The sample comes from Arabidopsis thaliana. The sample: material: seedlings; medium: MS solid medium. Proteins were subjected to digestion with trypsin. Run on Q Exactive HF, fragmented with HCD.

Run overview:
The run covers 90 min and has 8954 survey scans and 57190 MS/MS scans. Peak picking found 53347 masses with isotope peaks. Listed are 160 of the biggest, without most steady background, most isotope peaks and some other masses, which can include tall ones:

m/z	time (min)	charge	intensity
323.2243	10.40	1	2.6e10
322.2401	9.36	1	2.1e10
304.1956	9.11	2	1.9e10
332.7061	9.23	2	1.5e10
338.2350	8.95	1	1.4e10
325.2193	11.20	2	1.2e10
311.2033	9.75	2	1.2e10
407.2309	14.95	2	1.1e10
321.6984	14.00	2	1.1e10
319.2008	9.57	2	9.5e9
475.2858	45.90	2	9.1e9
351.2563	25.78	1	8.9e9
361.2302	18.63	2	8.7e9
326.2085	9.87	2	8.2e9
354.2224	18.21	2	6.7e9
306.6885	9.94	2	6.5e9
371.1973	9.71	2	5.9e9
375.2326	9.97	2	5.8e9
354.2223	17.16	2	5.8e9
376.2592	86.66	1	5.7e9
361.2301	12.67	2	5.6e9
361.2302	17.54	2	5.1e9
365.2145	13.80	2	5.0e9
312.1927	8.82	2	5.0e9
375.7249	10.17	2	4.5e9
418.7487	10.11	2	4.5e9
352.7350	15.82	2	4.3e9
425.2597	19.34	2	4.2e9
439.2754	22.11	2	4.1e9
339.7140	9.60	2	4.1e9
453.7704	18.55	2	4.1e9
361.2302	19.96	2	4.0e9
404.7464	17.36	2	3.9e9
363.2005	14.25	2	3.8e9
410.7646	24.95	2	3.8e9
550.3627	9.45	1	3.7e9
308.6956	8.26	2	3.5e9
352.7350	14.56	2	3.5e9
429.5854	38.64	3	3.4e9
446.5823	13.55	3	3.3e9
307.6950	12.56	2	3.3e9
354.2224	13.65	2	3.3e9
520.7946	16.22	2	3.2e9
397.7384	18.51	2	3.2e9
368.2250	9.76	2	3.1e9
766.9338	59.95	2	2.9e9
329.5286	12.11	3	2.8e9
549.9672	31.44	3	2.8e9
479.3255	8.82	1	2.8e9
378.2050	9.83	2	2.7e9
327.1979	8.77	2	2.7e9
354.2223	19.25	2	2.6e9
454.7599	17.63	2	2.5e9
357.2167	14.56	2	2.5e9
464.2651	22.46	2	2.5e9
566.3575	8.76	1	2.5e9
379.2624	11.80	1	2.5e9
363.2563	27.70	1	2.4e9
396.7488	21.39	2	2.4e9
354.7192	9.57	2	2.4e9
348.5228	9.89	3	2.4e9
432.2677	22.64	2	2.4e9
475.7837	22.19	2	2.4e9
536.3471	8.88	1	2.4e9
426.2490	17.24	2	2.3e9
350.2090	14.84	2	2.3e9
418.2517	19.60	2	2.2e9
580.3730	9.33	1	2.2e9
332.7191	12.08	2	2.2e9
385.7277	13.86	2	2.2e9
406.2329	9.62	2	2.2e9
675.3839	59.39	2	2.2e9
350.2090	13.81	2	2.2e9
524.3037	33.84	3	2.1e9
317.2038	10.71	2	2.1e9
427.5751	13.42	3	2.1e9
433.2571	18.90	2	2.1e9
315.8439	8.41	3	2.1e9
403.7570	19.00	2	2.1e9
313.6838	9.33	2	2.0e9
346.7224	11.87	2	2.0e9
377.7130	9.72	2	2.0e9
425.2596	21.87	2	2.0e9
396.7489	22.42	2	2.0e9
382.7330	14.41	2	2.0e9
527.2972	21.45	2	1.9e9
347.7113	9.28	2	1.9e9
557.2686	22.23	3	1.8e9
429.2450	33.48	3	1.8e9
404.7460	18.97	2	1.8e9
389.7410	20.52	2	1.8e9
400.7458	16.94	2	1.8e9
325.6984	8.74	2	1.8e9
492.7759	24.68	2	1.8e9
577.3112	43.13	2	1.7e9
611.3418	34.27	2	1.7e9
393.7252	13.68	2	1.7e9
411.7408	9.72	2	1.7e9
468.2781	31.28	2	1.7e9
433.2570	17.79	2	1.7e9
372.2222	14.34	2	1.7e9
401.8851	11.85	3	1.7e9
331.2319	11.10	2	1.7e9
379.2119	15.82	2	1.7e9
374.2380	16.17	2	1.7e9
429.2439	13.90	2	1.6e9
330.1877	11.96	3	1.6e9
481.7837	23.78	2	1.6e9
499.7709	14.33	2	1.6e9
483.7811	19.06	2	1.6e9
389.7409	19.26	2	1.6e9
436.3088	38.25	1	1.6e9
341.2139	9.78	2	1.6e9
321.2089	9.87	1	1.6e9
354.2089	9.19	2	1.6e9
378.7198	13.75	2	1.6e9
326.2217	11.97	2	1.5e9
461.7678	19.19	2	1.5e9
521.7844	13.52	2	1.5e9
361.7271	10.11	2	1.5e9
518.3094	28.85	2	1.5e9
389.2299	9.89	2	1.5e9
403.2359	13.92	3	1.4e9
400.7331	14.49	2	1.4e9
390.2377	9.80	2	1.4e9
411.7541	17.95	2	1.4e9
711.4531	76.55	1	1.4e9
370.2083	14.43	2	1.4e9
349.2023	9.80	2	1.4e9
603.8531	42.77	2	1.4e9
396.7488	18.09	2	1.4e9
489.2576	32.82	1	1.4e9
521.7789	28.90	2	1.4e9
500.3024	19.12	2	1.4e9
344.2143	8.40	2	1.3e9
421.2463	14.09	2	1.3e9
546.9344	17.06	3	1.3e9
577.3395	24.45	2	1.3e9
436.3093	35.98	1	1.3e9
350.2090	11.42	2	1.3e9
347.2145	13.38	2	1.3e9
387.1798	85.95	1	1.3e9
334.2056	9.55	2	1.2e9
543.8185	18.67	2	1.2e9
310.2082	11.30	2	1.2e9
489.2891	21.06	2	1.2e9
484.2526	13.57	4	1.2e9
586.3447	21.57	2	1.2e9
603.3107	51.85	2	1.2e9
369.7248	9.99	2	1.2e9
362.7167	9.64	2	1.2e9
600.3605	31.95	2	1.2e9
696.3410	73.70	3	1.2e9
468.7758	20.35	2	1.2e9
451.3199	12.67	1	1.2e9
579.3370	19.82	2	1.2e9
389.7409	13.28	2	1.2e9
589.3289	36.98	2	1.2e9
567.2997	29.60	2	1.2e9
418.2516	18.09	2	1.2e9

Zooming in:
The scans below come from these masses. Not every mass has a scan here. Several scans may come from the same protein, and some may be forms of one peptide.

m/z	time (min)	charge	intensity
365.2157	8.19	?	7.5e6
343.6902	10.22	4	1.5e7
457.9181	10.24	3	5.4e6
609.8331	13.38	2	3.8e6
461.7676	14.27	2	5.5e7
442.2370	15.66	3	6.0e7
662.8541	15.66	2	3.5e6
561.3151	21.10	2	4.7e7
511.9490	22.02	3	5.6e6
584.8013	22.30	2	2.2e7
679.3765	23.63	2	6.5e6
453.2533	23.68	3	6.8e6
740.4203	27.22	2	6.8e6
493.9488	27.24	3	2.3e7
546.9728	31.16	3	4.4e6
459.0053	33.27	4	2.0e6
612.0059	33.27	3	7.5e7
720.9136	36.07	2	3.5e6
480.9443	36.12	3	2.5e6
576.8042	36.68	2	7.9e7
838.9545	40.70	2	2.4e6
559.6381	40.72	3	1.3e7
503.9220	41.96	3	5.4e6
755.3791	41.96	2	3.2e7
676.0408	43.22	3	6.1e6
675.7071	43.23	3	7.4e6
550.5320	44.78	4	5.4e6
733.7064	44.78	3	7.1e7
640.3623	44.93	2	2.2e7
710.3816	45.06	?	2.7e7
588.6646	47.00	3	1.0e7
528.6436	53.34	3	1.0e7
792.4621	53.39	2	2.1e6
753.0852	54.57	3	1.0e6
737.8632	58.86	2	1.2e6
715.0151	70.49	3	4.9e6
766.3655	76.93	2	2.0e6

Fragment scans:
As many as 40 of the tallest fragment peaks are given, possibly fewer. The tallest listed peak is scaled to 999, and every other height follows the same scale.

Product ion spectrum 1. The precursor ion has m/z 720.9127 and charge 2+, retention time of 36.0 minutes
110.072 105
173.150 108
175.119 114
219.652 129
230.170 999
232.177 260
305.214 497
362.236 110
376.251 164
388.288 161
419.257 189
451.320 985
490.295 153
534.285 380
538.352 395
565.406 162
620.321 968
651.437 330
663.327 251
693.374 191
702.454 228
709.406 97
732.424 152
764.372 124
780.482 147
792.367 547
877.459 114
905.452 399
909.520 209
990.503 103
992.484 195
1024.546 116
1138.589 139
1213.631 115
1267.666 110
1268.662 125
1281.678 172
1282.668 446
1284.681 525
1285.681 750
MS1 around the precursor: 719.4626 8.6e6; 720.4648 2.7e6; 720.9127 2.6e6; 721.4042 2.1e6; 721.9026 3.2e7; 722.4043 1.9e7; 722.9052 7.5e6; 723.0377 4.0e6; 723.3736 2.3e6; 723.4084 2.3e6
Candidates, best first:
#1 [TMTpro]-GQLEEEK[TMTpro] | probable
Protein: Monodehydroascorbate reductase 3 (MDAR3, Q9SR59)
Peak labels: 305.214 whole tag | 362.236 b1 | 451.320 y1 | 490.295 b2 | 709.406 y3 | 732.424 b4 | 990.503 b6
Probable co-eluting peptide: [TMTpro]-NDEELSK[TMTpro] (2+, m/z 721.90): 534.285 b2 | 538.352 y2 | 651.437 y3 | 663.327 b3 | 780.482 y4 | 792.367 b4 | 905.452 b5 | 909.520 y5 | 992.484 b6 | 1024.546 y6

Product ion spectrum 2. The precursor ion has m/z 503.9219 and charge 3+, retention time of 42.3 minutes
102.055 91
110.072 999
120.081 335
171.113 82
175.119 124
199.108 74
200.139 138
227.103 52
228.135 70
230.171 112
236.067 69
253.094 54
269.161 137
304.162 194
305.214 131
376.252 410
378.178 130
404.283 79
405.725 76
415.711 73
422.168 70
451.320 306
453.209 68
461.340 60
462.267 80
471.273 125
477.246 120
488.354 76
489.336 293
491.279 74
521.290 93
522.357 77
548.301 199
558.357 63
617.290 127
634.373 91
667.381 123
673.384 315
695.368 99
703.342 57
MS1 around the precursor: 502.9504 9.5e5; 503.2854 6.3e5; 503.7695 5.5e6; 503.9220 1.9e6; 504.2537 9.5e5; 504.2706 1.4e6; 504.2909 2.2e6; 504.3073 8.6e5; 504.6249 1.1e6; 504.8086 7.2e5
Candidates, best first:
#1 [TMTpro]-GEGFPTPTDER | secure
Protein: Peptide methionine sulfoxide reductase B2, chloroplastic (MSRB2, Q9C5C8)
Peak labels: 102.055 imm. E | 120.081 imm. F | 175.119 y1 | 304.162 y2 | 305.214 whole tag | 491.279 b2 | 548.301 b3 | 617.290 y5 | 695.368 b4

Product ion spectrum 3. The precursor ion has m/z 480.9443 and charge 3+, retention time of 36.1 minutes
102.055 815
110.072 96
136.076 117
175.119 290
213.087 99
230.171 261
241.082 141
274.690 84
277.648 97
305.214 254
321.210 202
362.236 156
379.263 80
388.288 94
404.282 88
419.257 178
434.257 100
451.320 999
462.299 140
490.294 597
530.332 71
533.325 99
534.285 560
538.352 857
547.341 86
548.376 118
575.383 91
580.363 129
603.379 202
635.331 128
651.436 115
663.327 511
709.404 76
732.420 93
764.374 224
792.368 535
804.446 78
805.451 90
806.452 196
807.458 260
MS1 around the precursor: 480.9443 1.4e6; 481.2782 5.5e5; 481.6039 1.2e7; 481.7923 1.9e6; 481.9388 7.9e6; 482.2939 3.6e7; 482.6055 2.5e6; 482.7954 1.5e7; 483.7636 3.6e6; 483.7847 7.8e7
The same neutral mass as scan 1, in a different charge state and at about the same time. Shared peaks include that scan's b1, b2, b4, y1 and y3.
Candidates, best first:
#1 [TMTpro]-GQLEEEK[TMTpro] | secure
Protein: Monodehydroascorbate reductase 3 (MDAR3, Q9SR59)
Peak labels: 102.055 imm. E | 305.214 whole tag | 362.236 b1 | 451.320 y1 | 462.299 a2 | 490.294 b2 | 575.383 a3 | 580.363 y2 | 603.379 b3 | 709.404 y3 | 732.420 b4

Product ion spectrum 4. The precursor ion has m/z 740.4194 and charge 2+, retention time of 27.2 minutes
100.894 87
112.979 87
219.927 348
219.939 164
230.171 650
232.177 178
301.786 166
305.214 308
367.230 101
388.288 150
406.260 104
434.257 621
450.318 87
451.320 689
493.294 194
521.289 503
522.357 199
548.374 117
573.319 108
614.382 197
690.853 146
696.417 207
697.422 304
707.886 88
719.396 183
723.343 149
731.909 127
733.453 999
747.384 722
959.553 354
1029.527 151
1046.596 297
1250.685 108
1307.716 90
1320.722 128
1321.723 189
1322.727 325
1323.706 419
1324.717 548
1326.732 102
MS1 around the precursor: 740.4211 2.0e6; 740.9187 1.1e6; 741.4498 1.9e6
Candidates, best first:
#1 [TMTpro]-ESPEPNAK[TMTpro] | probable
Protein: Lysine--tRNA ligase, chloroplastic/mitochondrial (OVA5, Q9LJE2)
Peak labels: 305.214 whole tag | 367.230 y4^2 | 406.260 a1 | 434.257 b1 | 451.320 y1 | 493.294 a2 | 521.289 b2 | 522.357 y2 | 731.909 precursor-NH3^2 | 733.453 y4 | 747.384 b4 | 959.553 y6 | 1029.527 b7

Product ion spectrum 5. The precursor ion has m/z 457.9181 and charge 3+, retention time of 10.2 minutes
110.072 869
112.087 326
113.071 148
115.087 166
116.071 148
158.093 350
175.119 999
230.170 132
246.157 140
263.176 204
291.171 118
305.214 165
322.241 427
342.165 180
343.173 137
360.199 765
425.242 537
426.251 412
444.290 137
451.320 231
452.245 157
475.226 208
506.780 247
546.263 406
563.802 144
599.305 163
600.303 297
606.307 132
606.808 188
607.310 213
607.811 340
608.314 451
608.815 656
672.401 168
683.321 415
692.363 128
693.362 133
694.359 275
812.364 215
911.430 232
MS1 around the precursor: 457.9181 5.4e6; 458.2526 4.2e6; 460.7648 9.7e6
Candidates, best first:
#1 [TMTpro]-RVEHADNAR | secure
Protein: Monodehydroascorbate reductase 3 (MDAR3, Q9SR59)
Peak labels: 110.072 imm. H | 112.087 imm. R-NH3 | 158.093 y1-NH3 | 175.119 y1 | 246.157 y2 | 305.214 whole tag | 342.165 y6^2 | 343.173 y3-NH3 | 360.199 y3 | 452.245 precursor-NH3^3 | 475.226 y4 | 506.780 b6^2 | 546.263 y5 | 563.802 b7^2 | 672.401 b3-NH3 | 683.321 y6 | 812.364 y7 | 911.430 y8

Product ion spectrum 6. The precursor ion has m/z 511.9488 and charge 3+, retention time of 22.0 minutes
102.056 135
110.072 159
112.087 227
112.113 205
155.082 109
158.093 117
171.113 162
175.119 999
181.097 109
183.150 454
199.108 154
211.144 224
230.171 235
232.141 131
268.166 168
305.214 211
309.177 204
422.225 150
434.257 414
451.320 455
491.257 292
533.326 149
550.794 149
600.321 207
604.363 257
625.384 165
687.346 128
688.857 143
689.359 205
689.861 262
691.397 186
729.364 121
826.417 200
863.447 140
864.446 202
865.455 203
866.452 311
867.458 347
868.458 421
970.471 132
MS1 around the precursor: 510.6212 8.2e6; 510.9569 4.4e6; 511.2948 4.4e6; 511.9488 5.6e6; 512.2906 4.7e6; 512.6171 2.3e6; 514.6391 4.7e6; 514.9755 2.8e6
Candidates, best first:
#1 [TMTpro]-ELGSPEATNRR | secure
Protein: ARM repeat superfamily protein (IMB4, Q8W498)
Peak labels: 102.056 imm. E | 112.087 imm. R-NH3 | 158.093 y1-NH3 | 175.119 y1 | 305.214 whole tag | 309.177 y5^2 | 422.225 y7^2 | 434.257 b1 | 550.794 y10^2 | 600.321 y5-NH3 | 604.363 b3 | 691.397 b4 | 729.364 y6-NH3 | 826.417 y7-NH3 | 970.471 y9-NH3

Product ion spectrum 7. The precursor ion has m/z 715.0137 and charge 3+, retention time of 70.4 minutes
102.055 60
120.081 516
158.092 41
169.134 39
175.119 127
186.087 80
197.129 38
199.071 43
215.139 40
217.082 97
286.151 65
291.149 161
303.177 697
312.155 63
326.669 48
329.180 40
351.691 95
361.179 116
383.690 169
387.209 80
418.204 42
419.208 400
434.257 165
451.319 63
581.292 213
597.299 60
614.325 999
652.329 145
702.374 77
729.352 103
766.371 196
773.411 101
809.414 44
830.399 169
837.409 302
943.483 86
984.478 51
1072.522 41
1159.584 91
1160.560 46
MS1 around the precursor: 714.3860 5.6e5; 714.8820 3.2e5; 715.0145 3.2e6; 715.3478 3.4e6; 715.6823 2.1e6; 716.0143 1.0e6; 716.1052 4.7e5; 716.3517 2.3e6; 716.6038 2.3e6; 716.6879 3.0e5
Candidates, best first:
#1 [TMTpro]-EM[Oxidation]ANAFSELTDPVDQR | secure
Protein: Lysine--tRNA ligase, chloroplastic/mitochondrial (OVA5, Q9LJE2)
Peak labels: 102.055 imm. E | 120.081 imm. F | 158.092 y1-NH3 | 169.134 internal PV-CO | 175.119 y1 | 186.087 internal AN | 197.129 internal PV | 199.071 internal SE-H2O | 215.139 internal LT | 217.082 internal SE | 286.151 y2-NH3 | 303.177 y2 | 312.155 internal DPV | 418.204 y3 | 434.257 b1 | 581.292 b2 | 597.299 y5-NH3 | 614.325 y5 | 652.329 b3 | 702.374 b4-CH4SO | 729.352 y6 | 766.371 b4 | 773.411 b5-CH4SO | 809.414 a5 | 830.399 y7 | 837.409 b5 | 943.483 y8 | 984.478 b6 | 1072.522 y9

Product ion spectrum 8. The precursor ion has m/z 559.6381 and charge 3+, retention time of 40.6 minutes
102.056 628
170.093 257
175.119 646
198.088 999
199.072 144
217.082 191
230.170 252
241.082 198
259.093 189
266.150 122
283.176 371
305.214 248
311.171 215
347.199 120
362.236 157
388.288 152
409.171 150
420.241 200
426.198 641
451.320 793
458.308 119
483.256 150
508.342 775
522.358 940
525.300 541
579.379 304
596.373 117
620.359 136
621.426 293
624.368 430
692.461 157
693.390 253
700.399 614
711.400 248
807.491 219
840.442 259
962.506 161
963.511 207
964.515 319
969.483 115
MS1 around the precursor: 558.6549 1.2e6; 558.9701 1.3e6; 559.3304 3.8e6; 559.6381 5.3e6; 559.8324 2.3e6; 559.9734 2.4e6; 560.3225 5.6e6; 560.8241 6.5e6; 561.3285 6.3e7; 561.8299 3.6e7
Candidates, best first:
#1 [TMTpro]-GYVSEEEAGK[TMTpro] | secure
Protein: Protochlorophyllide reductase C, chloroplastic (PORC, O48741)
Peak labels: 102.056 imm. E | 305.214 whole tag | 362.236 b1 | 451.320 y1 | 508.342 y2 | 525.300 b2 | 579.379 y3 | 596.373 a3 | 624.368 b3 | 693.390 b4-H2O | 711.400 b4 | 840.442 b5 | 969.483 b6

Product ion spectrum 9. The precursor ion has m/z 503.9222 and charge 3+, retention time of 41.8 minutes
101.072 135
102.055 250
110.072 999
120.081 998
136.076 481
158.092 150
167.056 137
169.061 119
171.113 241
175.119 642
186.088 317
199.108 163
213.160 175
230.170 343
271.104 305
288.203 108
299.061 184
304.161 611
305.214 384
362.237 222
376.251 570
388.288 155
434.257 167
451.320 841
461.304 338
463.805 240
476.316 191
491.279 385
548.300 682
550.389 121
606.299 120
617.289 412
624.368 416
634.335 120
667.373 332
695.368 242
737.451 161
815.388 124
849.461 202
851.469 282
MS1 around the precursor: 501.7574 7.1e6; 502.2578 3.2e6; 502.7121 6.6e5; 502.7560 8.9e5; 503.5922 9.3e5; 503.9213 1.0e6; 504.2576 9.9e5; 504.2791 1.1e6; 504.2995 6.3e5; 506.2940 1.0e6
Same precursor as scan 2. Recurring here: that scan's b2, b3, b4, y1, y2 and y5.
Candidates, best first:
#1 [TMTpro]-GEGFPTPTDER | secure
Protein: Peptide methionine sulfoxide reductase B2, chloroplastic (MSRB2, Q9C5C8)
Peak labels: 102.055 imm. E | 120.081 imm. F | 158.092 y1-NH3 | 175.119 y1 | 304.161 y2 | 305.214 whole tag | 362.237 b1 | 491.279 b2 | 548.300 b3 | 617.289 y5 | 667.373 a4 | 695.368 b4 | 815.388 y7

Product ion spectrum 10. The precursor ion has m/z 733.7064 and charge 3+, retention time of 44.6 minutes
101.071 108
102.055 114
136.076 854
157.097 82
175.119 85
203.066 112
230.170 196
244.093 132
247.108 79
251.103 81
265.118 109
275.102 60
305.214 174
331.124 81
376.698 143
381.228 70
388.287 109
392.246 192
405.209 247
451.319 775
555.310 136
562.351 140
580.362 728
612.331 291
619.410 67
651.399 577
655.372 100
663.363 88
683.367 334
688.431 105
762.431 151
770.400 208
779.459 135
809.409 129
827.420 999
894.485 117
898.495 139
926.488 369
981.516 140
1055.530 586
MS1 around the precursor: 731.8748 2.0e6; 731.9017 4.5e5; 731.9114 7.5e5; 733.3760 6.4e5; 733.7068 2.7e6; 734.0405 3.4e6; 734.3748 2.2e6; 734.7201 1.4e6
Candidates, best first:
#1 [TMTpro]-SYGASGVEYSDQAEK[TMTpro] | secure
Protein: Formate--tetrahydrofolate ligase (THFS, Q9SPK5)
Peak labels: 101.071 imm. Q | 102.055 imm. E | 136.076 imm. Y | 157.097 internal GV | 203.066 internal SD | 244.093 internal DQ | 251.103 internal YS | 305.214 whole tag | 331.124 internal SDQ | 381.228 y4-H2O^2 | 392.246 b1 | 451.319 y1 | 555.310 b2 | 562.351 y2-H2O | 580.362 y2 | 612.331 b3 | 651.399 y3 | 655.372 a4 | 683.367 b4 | 762.431 y4-NH3 | 770.400 b5 | 779.459 y4 | 809.409 b6-H2O | 827.420 b6 | 894.485 y5 | 898.495 a7 | 926.488 b7 | 981.516 y6 | 1055.530 b8

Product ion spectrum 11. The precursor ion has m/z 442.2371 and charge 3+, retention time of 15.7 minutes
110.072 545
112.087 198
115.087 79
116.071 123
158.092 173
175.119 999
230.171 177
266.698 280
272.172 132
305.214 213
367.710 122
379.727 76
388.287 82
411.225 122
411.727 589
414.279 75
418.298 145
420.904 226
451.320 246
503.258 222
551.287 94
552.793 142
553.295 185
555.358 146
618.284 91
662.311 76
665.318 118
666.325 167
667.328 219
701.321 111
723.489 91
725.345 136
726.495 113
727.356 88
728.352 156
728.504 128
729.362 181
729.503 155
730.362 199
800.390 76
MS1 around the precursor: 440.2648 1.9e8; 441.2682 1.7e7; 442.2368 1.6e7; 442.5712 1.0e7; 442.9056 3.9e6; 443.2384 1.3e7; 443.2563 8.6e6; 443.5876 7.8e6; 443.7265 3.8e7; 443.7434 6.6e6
Candidates, best first:
#1 [TMTpro]-RVM[Oxidation]DVNDR | probable
Protein: Formate--tetrahydrofolate ligase (THFS, Q9SPK5)
Peak labels: 112.087 imm. R-NH3 | 158.092 y1-NH3 | 175.119 y1 | 305.214 whole tag | 411.727 b4^2 | 420.904 precursor-CH4SO^3 | 503.258 y4 | 618.284 y5 | 701.321 y6-CH4SO | 800.390 y7-CH4SO

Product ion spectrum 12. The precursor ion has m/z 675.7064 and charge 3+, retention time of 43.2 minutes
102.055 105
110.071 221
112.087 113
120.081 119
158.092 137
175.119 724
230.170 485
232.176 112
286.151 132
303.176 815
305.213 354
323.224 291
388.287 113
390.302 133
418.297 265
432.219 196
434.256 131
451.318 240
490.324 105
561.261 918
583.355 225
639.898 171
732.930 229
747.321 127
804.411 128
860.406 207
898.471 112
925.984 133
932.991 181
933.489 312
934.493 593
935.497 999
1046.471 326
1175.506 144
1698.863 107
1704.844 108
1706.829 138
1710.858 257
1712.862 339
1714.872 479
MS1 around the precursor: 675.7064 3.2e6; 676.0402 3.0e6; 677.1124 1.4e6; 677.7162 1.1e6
Candidates, best first:
#1 [TMTpro]-LK[TMTpro]EGELADEEQR | secure
Protein: Probable eukaryotic translation initiation factor 5-2 (At1g77840, Q9S825)
Peak labels: 102.055 imm. E | 112.087 imm. R-NH3 | 158.092 y1-NH3 | 175.119 y1 | 286.151 y2-NH3 | 303.176 y2 | 305.213 whole tag | 390.302 a1 | 418.297 b1 | 432.219 y3 | 490.324 b3^2 | 561.261 y4 | 583.355 b5^2 | 639.898 b6^2 | 732.930 b8^2 | 747.321 y6 | 804.411 y11^2 | 860.406 y7 | 1046.471 y9 | 1175.506 y10

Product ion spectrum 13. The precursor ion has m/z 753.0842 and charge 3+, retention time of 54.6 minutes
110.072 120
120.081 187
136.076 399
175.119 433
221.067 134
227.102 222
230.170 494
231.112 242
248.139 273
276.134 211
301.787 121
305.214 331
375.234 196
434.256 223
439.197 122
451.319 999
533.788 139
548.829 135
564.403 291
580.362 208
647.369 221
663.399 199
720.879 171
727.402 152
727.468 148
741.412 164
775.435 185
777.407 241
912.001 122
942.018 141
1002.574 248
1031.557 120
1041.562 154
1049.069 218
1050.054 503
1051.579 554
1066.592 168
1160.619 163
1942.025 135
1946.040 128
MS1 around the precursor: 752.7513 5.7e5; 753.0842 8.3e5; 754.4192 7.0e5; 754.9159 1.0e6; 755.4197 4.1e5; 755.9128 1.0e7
Candidates, best first:
#1 [TMTpro]-EK[TMTpro]TEEQQLSAELSR via the M+1 peak | favoured
Protein: Nuclear cap-binding protein subunit 1 (ABH1, Q9SIU2), if the peptide is right
Peak labels: 175.119 y1 | 305.214 whole tag | 375.234 y3 | 434.256 b1 | 548.829 b4^2 | 741.412 b7^2 | 775.435 y7 | 912.001 y13^2 | 1031.557 y9 | 1041.562 b13^2

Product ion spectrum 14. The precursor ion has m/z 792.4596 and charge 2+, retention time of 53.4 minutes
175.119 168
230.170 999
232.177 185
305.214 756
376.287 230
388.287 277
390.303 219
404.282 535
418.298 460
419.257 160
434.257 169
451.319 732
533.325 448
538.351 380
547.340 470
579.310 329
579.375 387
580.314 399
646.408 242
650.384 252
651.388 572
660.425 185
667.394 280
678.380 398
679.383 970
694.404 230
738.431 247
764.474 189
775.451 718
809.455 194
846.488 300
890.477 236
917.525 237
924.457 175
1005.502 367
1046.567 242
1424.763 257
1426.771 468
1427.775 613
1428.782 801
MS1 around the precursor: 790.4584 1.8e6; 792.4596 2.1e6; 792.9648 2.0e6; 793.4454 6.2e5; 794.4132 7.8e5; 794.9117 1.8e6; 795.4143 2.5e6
Candidates, best first:
#1 [TMTpro]-VELEAAESK[TMTpro] | secure
Protein: Nuclear cap-binding protein subunit 1 (ABH1, Q9SIU2)
Peak labels: 305.214 whole tag | 376.287 a1 | 404.282 b1 | 451.319 y1 | 533.325 b2 | 538.351 y2 | 646.408 b3 | 667.394 y3 | 738.431 y4 | 775.451 b4 | 846.488 b5 | 917.525 b6 | 1046.567 b7

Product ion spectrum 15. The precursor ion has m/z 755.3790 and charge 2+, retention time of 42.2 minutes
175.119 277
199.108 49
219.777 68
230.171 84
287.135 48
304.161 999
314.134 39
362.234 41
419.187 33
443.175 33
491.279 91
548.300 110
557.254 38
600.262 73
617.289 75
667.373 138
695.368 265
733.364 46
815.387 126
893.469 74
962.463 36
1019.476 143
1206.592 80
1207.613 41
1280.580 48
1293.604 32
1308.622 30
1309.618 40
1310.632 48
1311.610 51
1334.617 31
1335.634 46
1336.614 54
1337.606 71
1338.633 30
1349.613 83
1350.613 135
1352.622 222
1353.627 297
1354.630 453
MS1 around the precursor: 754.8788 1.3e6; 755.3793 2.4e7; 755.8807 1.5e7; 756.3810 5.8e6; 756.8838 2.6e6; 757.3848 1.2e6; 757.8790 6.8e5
Same neutral mass as scan 2, in a different charge state and at about the same time. Recurring here: that scan's b2, b3, b4, y1, y2 and y5.
Candidates, best first:
#1 [TMTpro]-GEGFPTPTDER | secure
Protein: Peptide methionine sulfoxide reductase B2, chloroplastic (MSRB2, Q9C5C8)
Peak labels: 175.119 y1 | 199.108 internal PT | 287.135 y2-NH3 | 304.161 y2 | 314.134 internal PTD | 362.234 b1 | 419.187 y3 | 443.175 internal PTDE | 491.279 b2 | 548.300 b3 | 600.262 y5-NH3 | 617.289 y5 | 667.373 a4 | 695.368 b4 | 815.387 y7 | 893.469 b6 | 962.463 y8 | 1019.476 y9 | 1206.592 b9 | 1335.634 b10

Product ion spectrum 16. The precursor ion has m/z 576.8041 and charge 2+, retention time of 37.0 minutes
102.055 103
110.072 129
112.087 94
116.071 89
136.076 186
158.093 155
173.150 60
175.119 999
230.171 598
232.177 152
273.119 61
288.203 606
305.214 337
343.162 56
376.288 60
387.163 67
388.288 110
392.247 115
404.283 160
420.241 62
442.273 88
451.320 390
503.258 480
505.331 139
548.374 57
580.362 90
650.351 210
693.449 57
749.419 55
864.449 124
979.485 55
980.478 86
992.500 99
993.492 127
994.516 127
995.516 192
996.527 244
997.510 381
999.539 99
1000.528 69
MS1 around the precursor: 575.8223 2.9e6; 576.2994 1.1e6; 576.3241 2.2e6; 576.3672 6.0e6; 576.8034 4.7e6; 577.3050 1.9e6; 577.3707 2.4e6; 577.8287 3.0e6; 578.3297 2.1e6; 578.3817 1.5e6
Candidates, best first:
#1 [TMTpro]-VMDVNDR | probable
Protein: Formate--tetrahydrofolate ligase (THFS, Q9SPK5)
Peak labels: 112.087 imm. R-NH3 | 158.093 y1-NH3 | 175.119 y1 | 273.119 y2-NH3 | 305.214 whole tag | 376.288 a1 | 387.163 y3-NH3 | 404.283 b1 | 503.258 y4 | 650.351 b3 | 749.419 b4

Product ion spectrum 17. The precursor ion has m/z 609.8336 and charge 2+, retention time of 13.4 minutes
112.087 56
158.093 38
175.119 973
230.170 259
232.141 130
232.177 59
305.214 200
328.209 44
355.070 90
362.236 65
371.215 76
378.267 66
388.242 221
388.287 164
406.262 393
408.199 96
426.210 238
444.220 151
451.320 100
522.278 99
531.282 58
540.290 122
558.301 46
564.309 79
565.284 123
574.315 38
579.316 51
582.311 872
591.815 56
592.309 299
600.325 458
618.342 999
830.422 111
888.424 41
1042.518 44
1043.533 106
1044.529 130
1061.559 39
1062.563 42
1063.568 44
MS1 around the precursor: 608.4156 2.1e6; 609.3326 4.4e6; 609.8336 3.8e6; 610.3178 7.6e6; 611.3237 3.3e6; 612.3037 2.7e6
Candidates, best first:
#1 [TMTpro]-TPDPDGRR via the M+1 peak | favoured
Protein: Peptide methionine sulfoxide reductase B2, chloroplastic (MSRB2, Q9C5C8) (or a close relative), if the peptide is right
Peak labels: 112.087 imm. R-NH3 | 158.093 y1-NH3 | 175.119 y1 | 305.214 whole tag | 371.215 y3-NH3 | 378.267 a1 | 388.242 y3 | 406.262 b1 | 426.210 internal PDGR | 522.278 b7^2 | 582.311 y5-H2O | 600.325 y5 | 618.342 b3 | 830.422 b5

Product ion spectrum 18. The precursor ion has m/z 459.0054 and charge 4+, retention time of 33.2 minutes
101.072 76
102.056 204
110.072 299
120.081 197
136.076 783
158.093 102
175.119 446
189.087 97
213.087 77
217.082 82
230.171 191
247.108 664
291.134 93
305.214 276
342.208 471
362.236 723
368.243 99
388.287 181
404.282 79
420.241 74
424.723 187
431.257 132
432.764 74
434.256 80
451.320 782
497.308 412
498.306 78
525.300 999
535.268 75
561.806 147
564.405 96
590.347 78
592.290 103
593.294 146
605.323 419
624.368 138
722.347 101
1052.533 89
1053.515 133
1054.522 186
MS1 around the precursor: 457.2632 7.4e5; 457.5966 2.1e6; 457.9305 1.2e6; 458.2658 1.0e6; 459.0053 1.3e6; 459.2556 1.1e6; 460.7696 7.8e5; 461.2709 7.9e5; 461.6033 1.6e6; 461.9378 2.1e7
Relative to scan 8, this peptide measures about 156.10 Da heavier. The peaks in common include that scan's b1, b2 and b3.
Candidates, best first:
#1 [TMTpro]-GYVSEEEAGK[TMTpro]R | secure
Protein: Protochlorophyllide reductase C, chloroplastic (PORC, O48741)
Peak labels: 102.056 imm. E | 136.076 imm. Y | 158.093 y1-NH3 | 175.119 y1 | 189.087 internal SE-CO | 217.082 internal SE | 305.214 whole tag | 362.236 b1 | 368.243 y4^2 | 432.764 y5^2 | 497.308 a2 | 525.300 b2 | 561.806 y7^2 | 605.323 y8^2 | 624.368 b3

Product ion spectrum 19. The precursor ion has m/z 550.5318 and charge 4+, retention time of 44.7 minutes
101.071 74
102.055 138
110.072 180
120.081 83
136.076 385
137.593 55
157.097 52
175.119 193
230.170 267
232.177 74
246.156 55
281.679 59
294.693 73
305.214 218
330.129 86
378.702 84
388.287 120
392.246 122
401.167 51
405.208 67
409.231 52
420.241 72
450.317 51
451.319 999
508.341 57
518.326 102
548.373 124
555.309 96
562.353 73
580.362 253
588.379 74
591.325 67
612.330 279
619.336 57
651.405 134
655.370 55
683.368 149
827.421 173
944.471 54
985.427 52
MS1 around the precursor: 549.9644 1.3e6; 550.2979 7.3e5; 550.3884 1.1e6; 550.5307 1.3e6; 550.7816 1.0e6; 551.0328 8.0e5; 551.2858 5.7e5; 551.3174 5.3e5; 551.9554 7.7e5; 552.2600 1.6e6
Same neutral mass as scan 10, at another charge and at about the same time. The peaks in common include that scan's b1, b2, b3, b4, b6, y1, y2 and y3.
Candidates, best first:
#1 [TMTpro]-SYGASGVEYSDQAEK[TMTpro] | secure
Protein: Formate--tetrahydrofolate ligase (THFS, Q9SPK5)
Peak labels: 101.071 imm. Q | 102.055 imm. E | 136.076 imm. Y | 157.097 internal GV | 281.679 y2-H2O^2 | 305.214 whole tag | 392.246 b1 | 451.319 y1 | 555.309 b2 | 562.353 y2-H2O | 580.362 y2 | 612.330 b3 | 651.405 y3 | 655.370 a4 | 683.368 b4 | 827.421 b6

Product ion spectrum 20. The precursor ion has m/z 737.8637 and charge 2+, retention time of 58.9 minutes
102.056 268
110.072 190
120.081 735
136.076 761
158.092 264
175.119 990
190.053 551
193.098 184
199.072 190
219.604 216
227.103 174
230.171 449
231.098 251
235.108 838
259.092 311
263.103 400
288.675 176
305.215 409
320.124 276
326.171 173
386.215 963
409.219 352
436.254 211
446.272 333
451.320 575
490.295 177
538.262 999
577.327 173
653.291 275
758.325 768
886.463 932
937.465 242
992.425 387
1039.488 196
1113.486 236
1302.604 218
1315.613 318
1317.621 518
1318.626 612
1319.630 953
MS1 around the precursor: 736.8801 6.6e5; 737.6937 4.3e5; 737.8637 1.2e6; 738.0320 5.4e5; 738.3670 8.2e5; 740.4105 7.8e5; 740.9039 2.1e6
Candidates, best first:
#1 [TMTpro]-MGTVEDEFSR | secure
Protein: Autophagy protein 5 (ATG5, Q9FFI2)
Peak labels: 102.056 imm. E | 120.081 imm. F | 158.092 y1-NH3 | 175.119 y1 | 305.215 whole tag | 409.219 y3 | 436.254 b1 | 538.262 y4 | 653.291 y5 | 937.465 b6

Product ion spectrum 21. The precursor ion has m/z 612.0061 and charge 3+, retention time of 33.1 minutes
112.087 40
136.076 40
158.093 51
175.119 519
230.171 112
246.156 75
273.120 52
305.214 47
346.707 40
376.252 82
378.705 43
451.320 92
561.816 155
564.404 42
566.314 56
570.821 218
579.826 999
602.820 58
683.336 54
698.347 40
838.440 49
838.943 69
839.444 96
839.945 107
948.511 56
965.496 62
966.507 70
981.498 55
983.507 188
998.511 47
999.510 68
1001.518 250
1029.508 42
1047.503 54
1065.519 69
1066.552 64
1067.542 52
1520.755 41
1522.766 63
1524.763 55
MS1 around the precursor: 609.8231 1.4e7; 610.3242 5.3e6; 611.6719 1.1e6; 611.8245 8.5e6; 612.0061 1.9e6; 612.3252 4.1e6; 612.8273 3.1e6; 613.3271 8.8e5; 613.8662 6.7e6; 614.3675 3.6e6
Candidates, best first:
#1 [TMTpro]-GYVSEEEAGK[TMTpro]R via the M+1 peak | uncertain
#2 [TMTpro]-GDYK[TMTpro]LDFPDR | outside chance
Protein: Protochlorophyllide reductase C, chloroplastic (PORC, O48741), if the peptide is right
Peak labels, taking the likeliest candidate: 112.087 imm. R-NH3 | 136.076 imm. Y | 158.093 y1-NH3 | 175.119 y1 | 305.214 whole tag | 561.816 y7^2

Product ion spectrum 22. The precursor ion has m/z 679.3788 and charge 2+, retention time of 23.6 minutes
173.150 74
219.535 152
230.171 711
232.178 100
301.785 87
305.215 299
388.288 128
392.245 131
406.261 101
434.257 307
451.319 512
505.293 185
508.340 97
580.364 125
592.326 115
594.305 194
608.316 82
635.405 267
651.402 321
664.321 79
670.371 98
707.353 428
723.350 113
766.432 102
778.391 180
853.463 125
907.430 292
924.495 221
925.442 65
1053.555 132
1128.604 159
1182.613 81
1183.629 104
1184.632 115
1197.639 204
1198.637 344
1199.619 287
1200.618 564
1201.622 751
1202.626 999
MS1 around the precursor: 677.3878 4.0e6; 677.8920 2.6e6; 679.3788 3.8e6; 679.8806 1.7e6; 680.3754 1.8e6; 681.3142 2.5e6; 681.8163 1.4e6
Candidates, best first:
#1 [TMTpro]-EASDAEK[TMTpro] | probable
Protein: Protochlorophyllide reductase C, chloroplastic (PORC, O48741)
Peak labels: 305.215 whole tag | 406.261 a1 | 434.257 b1 | 451.319 y1 | 505.293 b2 | 580.364 y2 | 592.326 b3 | 651.402 y3 | 670.371 precursor-H2O^2 | 707.353 b4 | 766.432 y4 | 778.391 b5 | 853.463 y5 | 907.430 b6 | 924.495 y6

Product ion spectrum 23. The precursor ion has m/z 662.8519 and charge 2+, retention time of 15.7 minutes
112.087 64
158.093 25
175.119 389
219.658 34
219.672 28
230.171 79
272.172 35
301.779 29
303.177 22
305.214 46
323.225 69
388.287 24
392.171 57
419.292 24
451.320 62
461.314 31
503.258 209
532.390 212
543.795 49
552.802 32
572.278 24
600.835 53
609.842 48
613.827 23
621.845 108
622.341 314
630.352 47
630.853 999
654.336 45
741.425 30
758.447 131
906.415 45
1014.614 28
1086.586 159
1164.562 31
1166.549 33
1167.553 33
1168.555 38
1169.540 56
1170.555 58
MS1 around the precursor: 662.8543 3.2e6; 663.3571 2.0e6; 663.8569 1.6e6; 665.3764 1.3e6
Candidates, best first:
#1 [TMTpro]-RVM[Oxidation]DVNDR | probable
Protein: Formate--tetrahydrofolate ligase (THFS, Q9SPK5)
Peak labels: 112.087 imm. R-NH3 | 158.093 y1-NH3 | 175.119 y1 | 305.214 whole tag | 461.314 b1 | 503.258 y4 | 532.390 a2 | 630.853 precursor-CH4SO^2 | 654.336 precursor-NH3^2 | 758.447 b4-CH4SO | 1086.586 b7-CH4SO

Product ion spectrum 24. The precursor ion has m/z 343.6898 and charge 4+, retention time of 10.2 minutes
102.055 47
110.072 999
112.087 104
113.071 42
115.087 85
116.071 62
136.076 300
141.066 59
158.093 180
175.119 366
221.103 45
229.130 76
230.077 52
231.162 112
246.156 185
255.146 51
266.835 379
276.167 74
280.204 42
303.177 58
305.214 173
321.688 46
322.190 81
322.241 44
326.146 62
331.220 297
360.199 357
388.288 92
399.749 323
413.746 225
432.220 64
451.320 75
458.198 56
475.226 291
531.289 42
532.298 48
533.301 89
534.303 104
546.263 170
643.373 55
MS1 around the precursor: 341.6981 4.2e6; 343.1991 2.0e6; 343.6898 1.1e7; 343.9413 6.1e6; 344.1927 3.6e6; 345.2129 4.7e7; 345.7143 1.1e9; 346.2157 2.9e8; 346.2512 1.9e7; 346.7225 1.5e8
Same neutral mass as scan 5, in a different charge state and at about the same time. Recurring here: scan 5's y1, y2, y3, y4 and y5.
Candidates, best first:
#1 [TMTpro]-RVEHADNAR | secure
Protein: Monodehydroascorbate reductase 3 (MDAR3, Q9SR59)
Peak labels: 102.055 imm. E | 110.072 imm. H | 112.087 imm. R-NH3 | 158.093 y1-NH3 | 175.119 y1 | 229.130 y2-NH3 | 230.077 internal DN | 231.162 b1^2 | 246.156 y2 | 276.167 b4^3 | 305.214 whole tag | 360.199 y3 | 413.746 b4^2 | 458.198 y4-NH3 | 475.226 y4 | 546.263 y5

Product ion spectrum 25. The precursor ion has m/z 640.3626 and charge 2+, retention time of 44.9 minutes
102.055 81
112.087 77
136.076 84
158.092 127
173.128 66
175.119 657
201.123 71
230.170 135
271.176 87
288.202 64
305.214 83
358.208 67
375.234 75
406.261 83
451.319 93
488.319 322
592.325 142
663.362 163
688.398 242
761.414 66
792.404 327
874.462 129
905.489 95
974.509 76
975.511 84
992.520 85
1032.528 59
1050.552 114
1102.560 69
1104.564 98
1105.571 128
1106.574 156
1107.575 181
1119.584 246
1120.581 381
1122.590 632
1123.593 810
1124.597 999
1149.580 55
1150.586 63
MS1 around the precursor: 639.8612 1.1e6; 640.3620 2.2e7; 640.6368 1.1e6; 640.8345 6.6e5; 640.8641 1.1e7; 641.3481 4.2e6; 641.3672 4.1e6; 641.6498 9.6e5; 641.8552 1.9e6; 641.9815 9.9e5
Candidates, best first:
#1 [TMTpro]-TGEAELSLR | secure
Protein: Nuclear cap-binding protein subunit 1 (ABH1, Q9SIU2)
Peak labels: 102.055 imm. E | 112.087 imm. R-NH3 | 158.092 y1-NH3 | 175.119 y1 | 271.176 y2-NH3 | 288.202 y2 | 305.214 whole tag | 358.208 y3-NH3 | 375.234 y3 | 406.261 b1 | 488.319 y4 | 592.325 b3 | 663.362 b4 | 688.398 y6 | 792.404 b5 | 874.462 y8 | 905.489 b6 | 974.509 b7-H2O | 975.511 b7-H2O isotope | 992.520 b7

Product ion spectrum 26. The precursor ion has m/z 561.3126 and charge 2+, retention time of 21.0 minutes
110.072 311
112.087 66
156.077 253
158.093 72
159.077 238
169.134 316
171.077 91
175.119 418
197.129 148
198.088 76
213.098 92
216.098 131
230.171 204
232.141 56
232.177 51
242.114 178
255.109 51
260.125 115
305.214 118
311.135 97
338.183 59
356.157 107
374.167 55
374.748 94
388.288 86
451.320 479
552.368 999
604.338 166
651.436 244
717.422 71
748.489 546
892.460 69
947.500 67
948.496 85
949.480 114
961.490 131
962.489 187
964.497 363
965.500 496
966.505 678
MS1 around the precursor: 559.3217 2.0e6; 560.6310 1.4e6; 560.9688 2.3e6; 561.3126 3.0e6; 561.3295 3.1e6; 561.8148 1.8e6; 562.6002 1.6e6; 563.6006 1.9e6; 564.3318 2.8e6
Candidates, best first:
#1 [TMTpro]-GNAGLTER | probable
Protein: Lysine--tRNA ligase, chloroplastic/mitochondrial (OVA5, Q9LJE2)
Peak labels: 112.087 imm. R-NH3 | 158.093 y1-NH3 | 175.119 y1 | 305.214 whole tag | 604.338 b4 | 717.422 b5 | 947.500 b7

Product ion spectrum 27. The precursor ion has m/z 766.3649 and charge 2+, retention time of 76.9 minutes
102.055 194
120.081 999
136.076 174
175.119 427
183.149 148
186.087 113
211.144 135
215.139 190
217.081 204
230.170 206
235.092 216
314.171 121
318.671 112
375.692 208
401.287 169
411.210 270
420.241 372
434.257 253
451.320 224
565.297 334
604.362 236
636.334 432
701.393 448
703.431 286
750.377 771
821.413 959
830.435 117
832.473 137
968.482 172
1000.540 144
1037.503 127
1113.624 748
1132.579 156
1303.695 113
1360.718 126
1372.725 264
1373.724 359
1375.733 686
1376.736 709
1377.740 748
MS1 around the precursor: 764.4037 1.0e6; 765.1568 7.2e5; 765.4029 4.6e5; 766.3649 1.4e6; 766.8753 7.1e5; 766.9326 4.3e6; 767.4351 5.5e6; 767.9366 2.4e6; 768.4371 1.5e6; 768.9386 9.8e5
Candidates, best first:
#1 [TMTpro]-EMANAFSELTD | secure
Protein: Lysine--tRNA ligase, chloroplastic/mitochondrial (OVA5, Q9LJE2)
Peak labels: 102.055 imm. E | 120.081 imm. F | 217.081 y2-H2O | 235.092 y2 | 434.257 b1 | 565.297 b2 | 636.334 b3 | 750.377 b4 | 821.413 b5 | 968.482 b6 | 1037.503 b7-H2O

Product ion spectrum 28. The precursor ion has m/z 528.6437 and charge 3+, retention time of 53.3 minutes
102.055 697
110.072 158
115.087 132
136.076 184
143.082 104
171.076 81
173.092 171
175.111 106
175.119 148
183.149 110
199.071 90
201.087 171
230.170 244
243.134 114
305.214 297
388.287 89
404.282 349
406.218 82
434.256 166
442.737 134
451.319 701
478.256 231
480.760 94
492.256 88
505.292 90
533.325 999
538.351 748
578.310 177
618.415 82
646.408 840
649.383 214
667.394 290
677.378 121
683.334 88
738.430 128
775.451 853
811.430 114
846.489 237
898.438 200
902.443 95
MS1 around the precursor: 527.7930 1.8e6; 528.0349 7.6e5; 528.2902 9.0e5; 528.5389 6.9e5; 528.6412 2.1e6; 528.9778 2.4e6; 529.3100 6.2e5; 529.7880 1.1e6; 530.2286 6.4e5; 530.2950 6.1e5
Same neutral mass as scan 14, at another charge and at about the same time. Shared peaks include scan 14's b2, b3, b4, b5, y1, y2, y3 and y4.
Candidates, best first:
#1 [TMTpro]-VELEAAESK[TMTpro] | secure
Protein: Nuclear cap-binding protein subunit 1 (ABH1, Q9SIU2)
Peak labels: 102.055 imm. E | 115.087 internal AA-CO | 143.082 internal AA | 173.092 internal EA-CO | 201.087 internal EA | 243.134 internal EL | 305.214 whole tag | 404.282 b1 | 451.319 y1 | 533.325 b2 | 538.351 y2 | 618.415 a3 | 646.408 b3 | 649.383 y3-H2O | 667.394 y3 | 738.430 y4 | 775.451 b4 | 846.489 b5

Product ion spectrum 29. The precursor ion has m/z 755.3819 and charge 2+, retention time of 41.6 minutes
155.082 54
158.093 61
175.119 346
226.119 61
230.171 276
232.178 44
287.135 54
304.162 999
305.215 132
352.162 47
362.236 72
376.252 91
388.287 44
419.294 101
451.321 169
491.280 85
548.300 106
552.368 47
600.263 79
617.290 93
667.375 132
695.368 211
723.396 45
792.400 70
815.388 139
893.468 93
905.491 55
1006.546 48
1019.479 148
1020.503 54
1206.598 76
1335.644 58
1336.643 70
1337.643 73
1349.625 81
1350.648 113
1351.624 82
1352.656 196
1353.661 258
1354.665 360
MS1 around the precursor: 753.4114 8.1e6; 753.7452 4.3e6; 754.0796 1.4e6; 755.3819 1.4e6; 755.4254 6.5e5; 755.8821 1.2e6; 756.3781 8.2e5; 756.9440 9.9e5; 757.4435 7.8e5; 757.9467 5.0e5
Same neutral mass as scan 9, at another charge and at about the same time. The peaks in common include scan 9's b1, b2, b3, b4, y1, y2, y5 and y7.
Candidates, best first:
#1 [TMTpro]-GEGFPTPTDER | secure
Protein: Peptide methionine sulfoxide reductase B2, chloroplastic (MSRB2, Q9C5C8)
Peak labels: 158.093 y1-NH3 | 175.119 y1 | 287.135 y2-NH3 | 304.162 y2 | 305.215 whole tag | 362.236 b1 | 491.280 b2 | 548.300 b3 | 600.263 y5-NH3 | 617.290 y5 | 667.375 a4 | 695.368 b4 | 815.388 y7 | 893.468 b6 | 1019.479 y9 | 1206.598 b9 | 1335.644 b10 | 1336.643 b10 isotope | 1337.643 b10 2nd isotope

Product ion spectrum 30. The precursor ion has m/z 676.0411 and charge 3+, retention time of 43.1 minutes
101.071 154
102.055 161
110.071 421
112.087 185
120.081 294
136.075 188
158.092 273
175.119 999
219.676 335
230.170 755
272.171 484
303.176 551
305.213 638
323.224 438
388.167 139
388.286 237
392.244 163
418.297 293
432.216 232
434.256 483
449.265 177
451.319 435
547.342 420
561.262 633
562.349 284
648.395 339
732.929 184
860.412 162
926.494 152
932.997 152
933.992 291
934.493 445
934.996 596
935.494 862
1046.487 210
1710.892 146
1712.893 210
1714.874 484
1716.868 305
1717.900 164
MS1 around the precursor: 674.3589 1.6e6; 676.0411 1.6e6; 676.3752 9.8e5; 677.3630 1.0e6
Candidates, best first:
#1 [TMTpro]-LK[TMTpro]EGELADEEQR via the M+1 peak | secure
Protein: Probable eukaryotic translation initiation factor 5-2 (At1g77840, Q9S825)
Peak labels: 101.071 imm. Q | 102.055 imm. E | 112.087 imm. R-NH3 | 158.092 y1-NH3 | 175.119 y1 | 303.176 y2 | 305.213 whole tag | 418.297 b1 | 432.216 y3 | 561.262 y4 | 732.929 b8^2 | 860.412 y7

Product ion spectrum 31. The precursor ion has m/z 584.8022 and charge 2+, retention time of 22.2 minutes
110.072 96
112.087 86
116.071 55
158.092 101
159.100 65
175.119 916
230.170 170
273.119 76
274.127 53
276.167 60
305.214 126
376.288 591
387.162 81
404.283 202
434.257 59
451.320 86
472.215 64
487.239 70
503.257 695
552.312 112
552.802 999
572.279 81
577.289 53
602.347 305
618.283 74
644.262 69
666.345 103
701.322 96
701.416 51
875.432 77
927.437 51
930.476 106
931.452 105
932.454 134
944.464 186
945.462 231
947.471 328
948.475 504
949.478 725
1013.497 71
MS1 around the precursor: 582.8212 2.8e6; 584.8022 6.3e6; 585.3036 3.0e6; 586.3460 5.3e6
Compared with scan 16, the neutral mass is about 16.00 Da heavier. Recurring here: that scan's b1, y1 and y4. Moved by the same mass: that scan's b3 to 666.345.
Candidates, best first:
#1 [TMTpro]-VM[Oxidation]DVNDR | secure
Protein: Formate--tetrahydrofolate ligase (THFS, Q9SPK5)
Peak labels: 112.087 imm. R-NH3 | 158.092 y1-NH3 | 175.119 y1 | 273.119 y2-NH3 | 305.214 whole tag | 376.288 a1 | 387.162 y3-NH3 | 404.283 b1 | 503.257 y4 | 552.802 precursor-CH4SO^2 | 602.347 b3-CH4SO | 618.283 y5 | 666.345 b3 | 701.322 y6-CH4SO | 701.416 b4-CH4SO

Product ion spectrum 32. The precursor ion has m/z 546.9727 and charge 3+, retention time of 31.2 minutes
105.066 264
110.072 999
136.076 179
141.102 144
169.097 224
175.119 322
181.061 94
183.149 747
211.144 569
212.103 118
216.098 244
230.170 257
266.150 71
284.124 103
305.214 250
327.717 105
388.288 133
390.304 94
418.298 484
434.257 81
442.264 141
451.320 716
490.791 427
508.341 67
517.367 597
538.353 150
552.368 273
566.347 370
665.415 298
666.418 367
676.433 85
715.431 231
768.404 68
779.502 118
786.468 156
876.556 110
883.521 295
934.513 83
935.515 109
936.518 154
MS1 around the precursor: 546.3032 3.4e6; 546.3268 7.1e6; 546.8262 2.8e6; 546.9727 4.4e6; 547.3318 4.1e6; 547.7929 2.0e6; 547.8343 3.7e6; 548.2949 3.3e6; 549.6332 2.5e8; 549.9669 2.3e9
Candidates, best first:
#1 [TMTpro]-LVHSEDDSK[TMTpro] via the M+1 peak | secure
Protein: hypothetical protein (AT9943_LOCUS1897, A0A7G2DV77)
Peak labels: 110.072 imm. H | 305.214 whole tag | 327.717 b3^2 | 390.304 a1 | 418.298 b1 | 451.320 y1 | 517.367 b2 | 538.353 y2 | 768.404 y4

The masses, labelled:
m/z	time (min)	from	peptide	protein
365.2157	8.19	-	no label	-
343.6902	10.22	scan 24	[TMTpro]-RVEHADNAR	MDAR3
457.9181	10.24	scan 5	[TMTpro]-RVEHADNAR	MDAR3
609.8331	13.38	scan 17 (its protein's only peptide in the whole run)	[TMTpro]-TPDPDGRR via the M+1 peak (uncertain)	MSRB2 (or a close relative), if the peptide is right (rests on one peptide)
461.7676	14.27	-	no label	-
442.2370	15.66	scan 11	[TMTpro]-RVM[Oxidation]DVNDR	THFS
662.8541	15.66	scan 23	[TMTpro]-RVM[Oxidation]DVNDR	THFS
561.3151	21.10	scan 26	[TMTpro]-GNAGLTER	OVA5
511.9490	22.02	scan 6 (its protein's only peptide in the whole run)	[TMTpro]-ELGSPEATNRR	IMB4 (rests on one peptide)
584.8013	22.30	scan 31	[TMTpro]-VM[Oxidation]DVNDR	THFS
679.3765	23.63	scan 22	[TMTpro]-EASDAEK[TMTpro]	PORC
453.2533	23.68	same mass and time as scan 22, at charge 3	[TMTpro]-EASDAEK[TMTpro]	PORC
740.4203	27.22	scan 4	[TMTpro]-ESPEPNAK[TMTpro]	OVA5
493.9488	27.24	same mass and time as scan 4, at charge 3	[TMTpro]-ESPEPNAK[TMTpro]	OVA5
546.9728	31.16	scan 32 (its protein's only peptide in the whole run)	[TMTpro]-LVHSEDDSK[TMTpro] via the M+1 peak	hypothetical protein (A0A7G2DV77) (rests on one peptide)
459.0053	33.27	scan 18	[TMTpro]-GYVSEEEAGK[TMTpro]R	PORC
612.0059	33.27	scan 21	[TMTpro]-GYVSEEEAGK[TMTpro]R via the M+1 peak (only a guess)	PORC, if the peptide is right
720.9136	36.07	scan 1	[TMTpro]-GQLEEEK[TMTpro]	MDAR3
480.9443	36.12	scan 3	[TMTpro]-GQLEEEK[TMTpro]	MDAR3
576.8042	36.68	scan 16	[TMTpro]-VMDVNDR	THFS
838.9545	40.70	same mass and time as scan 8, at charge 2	[TMTpro]-GYVSEEEAGK[TMTpro]	PORC
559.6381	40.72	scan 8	[TMTpro]-GYVSEEEAGK[TMTpro]	PORC
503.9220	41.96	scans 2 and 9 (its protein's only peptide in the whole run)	[TMTpro]-GEGFPTPTDER	MSRB2 (rests on one peptide)
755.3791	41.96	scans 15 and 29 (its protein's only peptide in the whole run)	[TMTpro]-GEGFPTPTDER	MSRB2 (rests on one peptide)
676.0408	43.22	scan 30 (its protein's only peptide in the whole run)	[TMTpro]-LK[TMTpro]EGELADEEQR via the M+1 peak	At1g77840 (rests on one peptide)
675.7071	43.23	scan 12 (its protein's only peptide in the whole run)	[TMTpro]-LK[TMTpro]EGELADEEQR	At1g77840 (rests on one peptide)
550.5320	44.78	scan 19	[TMTpro]-SYGASGVEYSDQAEK[TMTpro]	THFS
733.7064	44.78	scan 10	[TMTpro]-SYGASGVEYSDQAEK[TMTpro]	THFS
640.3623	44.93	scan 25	[TMTpro]-TGEAELSLR	ABH1
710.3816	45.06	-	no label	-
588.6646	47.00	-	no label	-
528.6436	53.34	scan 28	[TMTpro]-VELEAAESK[TMTpro]	ABH1
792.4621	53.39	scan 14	[TMTpro]-VELEAAESK[TMTpro]	ABH1
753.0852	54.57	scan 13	[TMTpro]-EK[TMTpro]TEEQQLSAELSR via the M+1 peak (uncertain)	ABH1, if the peptide is right
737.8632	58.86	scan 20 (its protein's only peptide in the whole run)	[TMTpro]-MGTVEDEFSR	ATG5 (rests on one peptide)
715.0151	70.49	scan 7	[TMTpro]-EM[Oxidation]ANAFSELTDPVDQR	OVA5
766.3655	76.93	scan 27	[TMTpro]-EMANAFSELTD	OVA5

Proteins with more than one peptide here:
- Scans 1, 3, 5 and 24: 2 peptides of Monodehydroascorbate reductase 3 (MDAR3, Q9SR59). These scans cover residues 272-278 and 313-321 of its 441 residues.
- Scans 4, 7, 26 and 27: 4 peptides of Lysine--tRNA ligase, chloroplastic/mitochondrial (OVA5, Q9LJE2). These scans cover residues 483-490, 499-514 and 534-541 of its 602 residues.
- Scans 8, 18 and 22: 3 peptides of Protochlorophyllide reductase C, chloroplastic (PORC, O48741). These scans cover residues 337-347 and 380-386 of its 401 residues. Scan 21 may belong here too.
- Scans 10, 11, 16, 19, 23 and 31: 3 peptides of Formate--tetrahydrofolate ligase (THFS, Q9SPK5). These scans cover residues 231-238 and 532-546 of its 634 residues.
- Scans 14, 25 and 28: 2 peptides of Nuclear cap-binding protein subunit 1 (ABH1, Q9SIU2). These scans cover residues 670-678 and 705-713 of its 848 residues. Scan 13 may belong here too.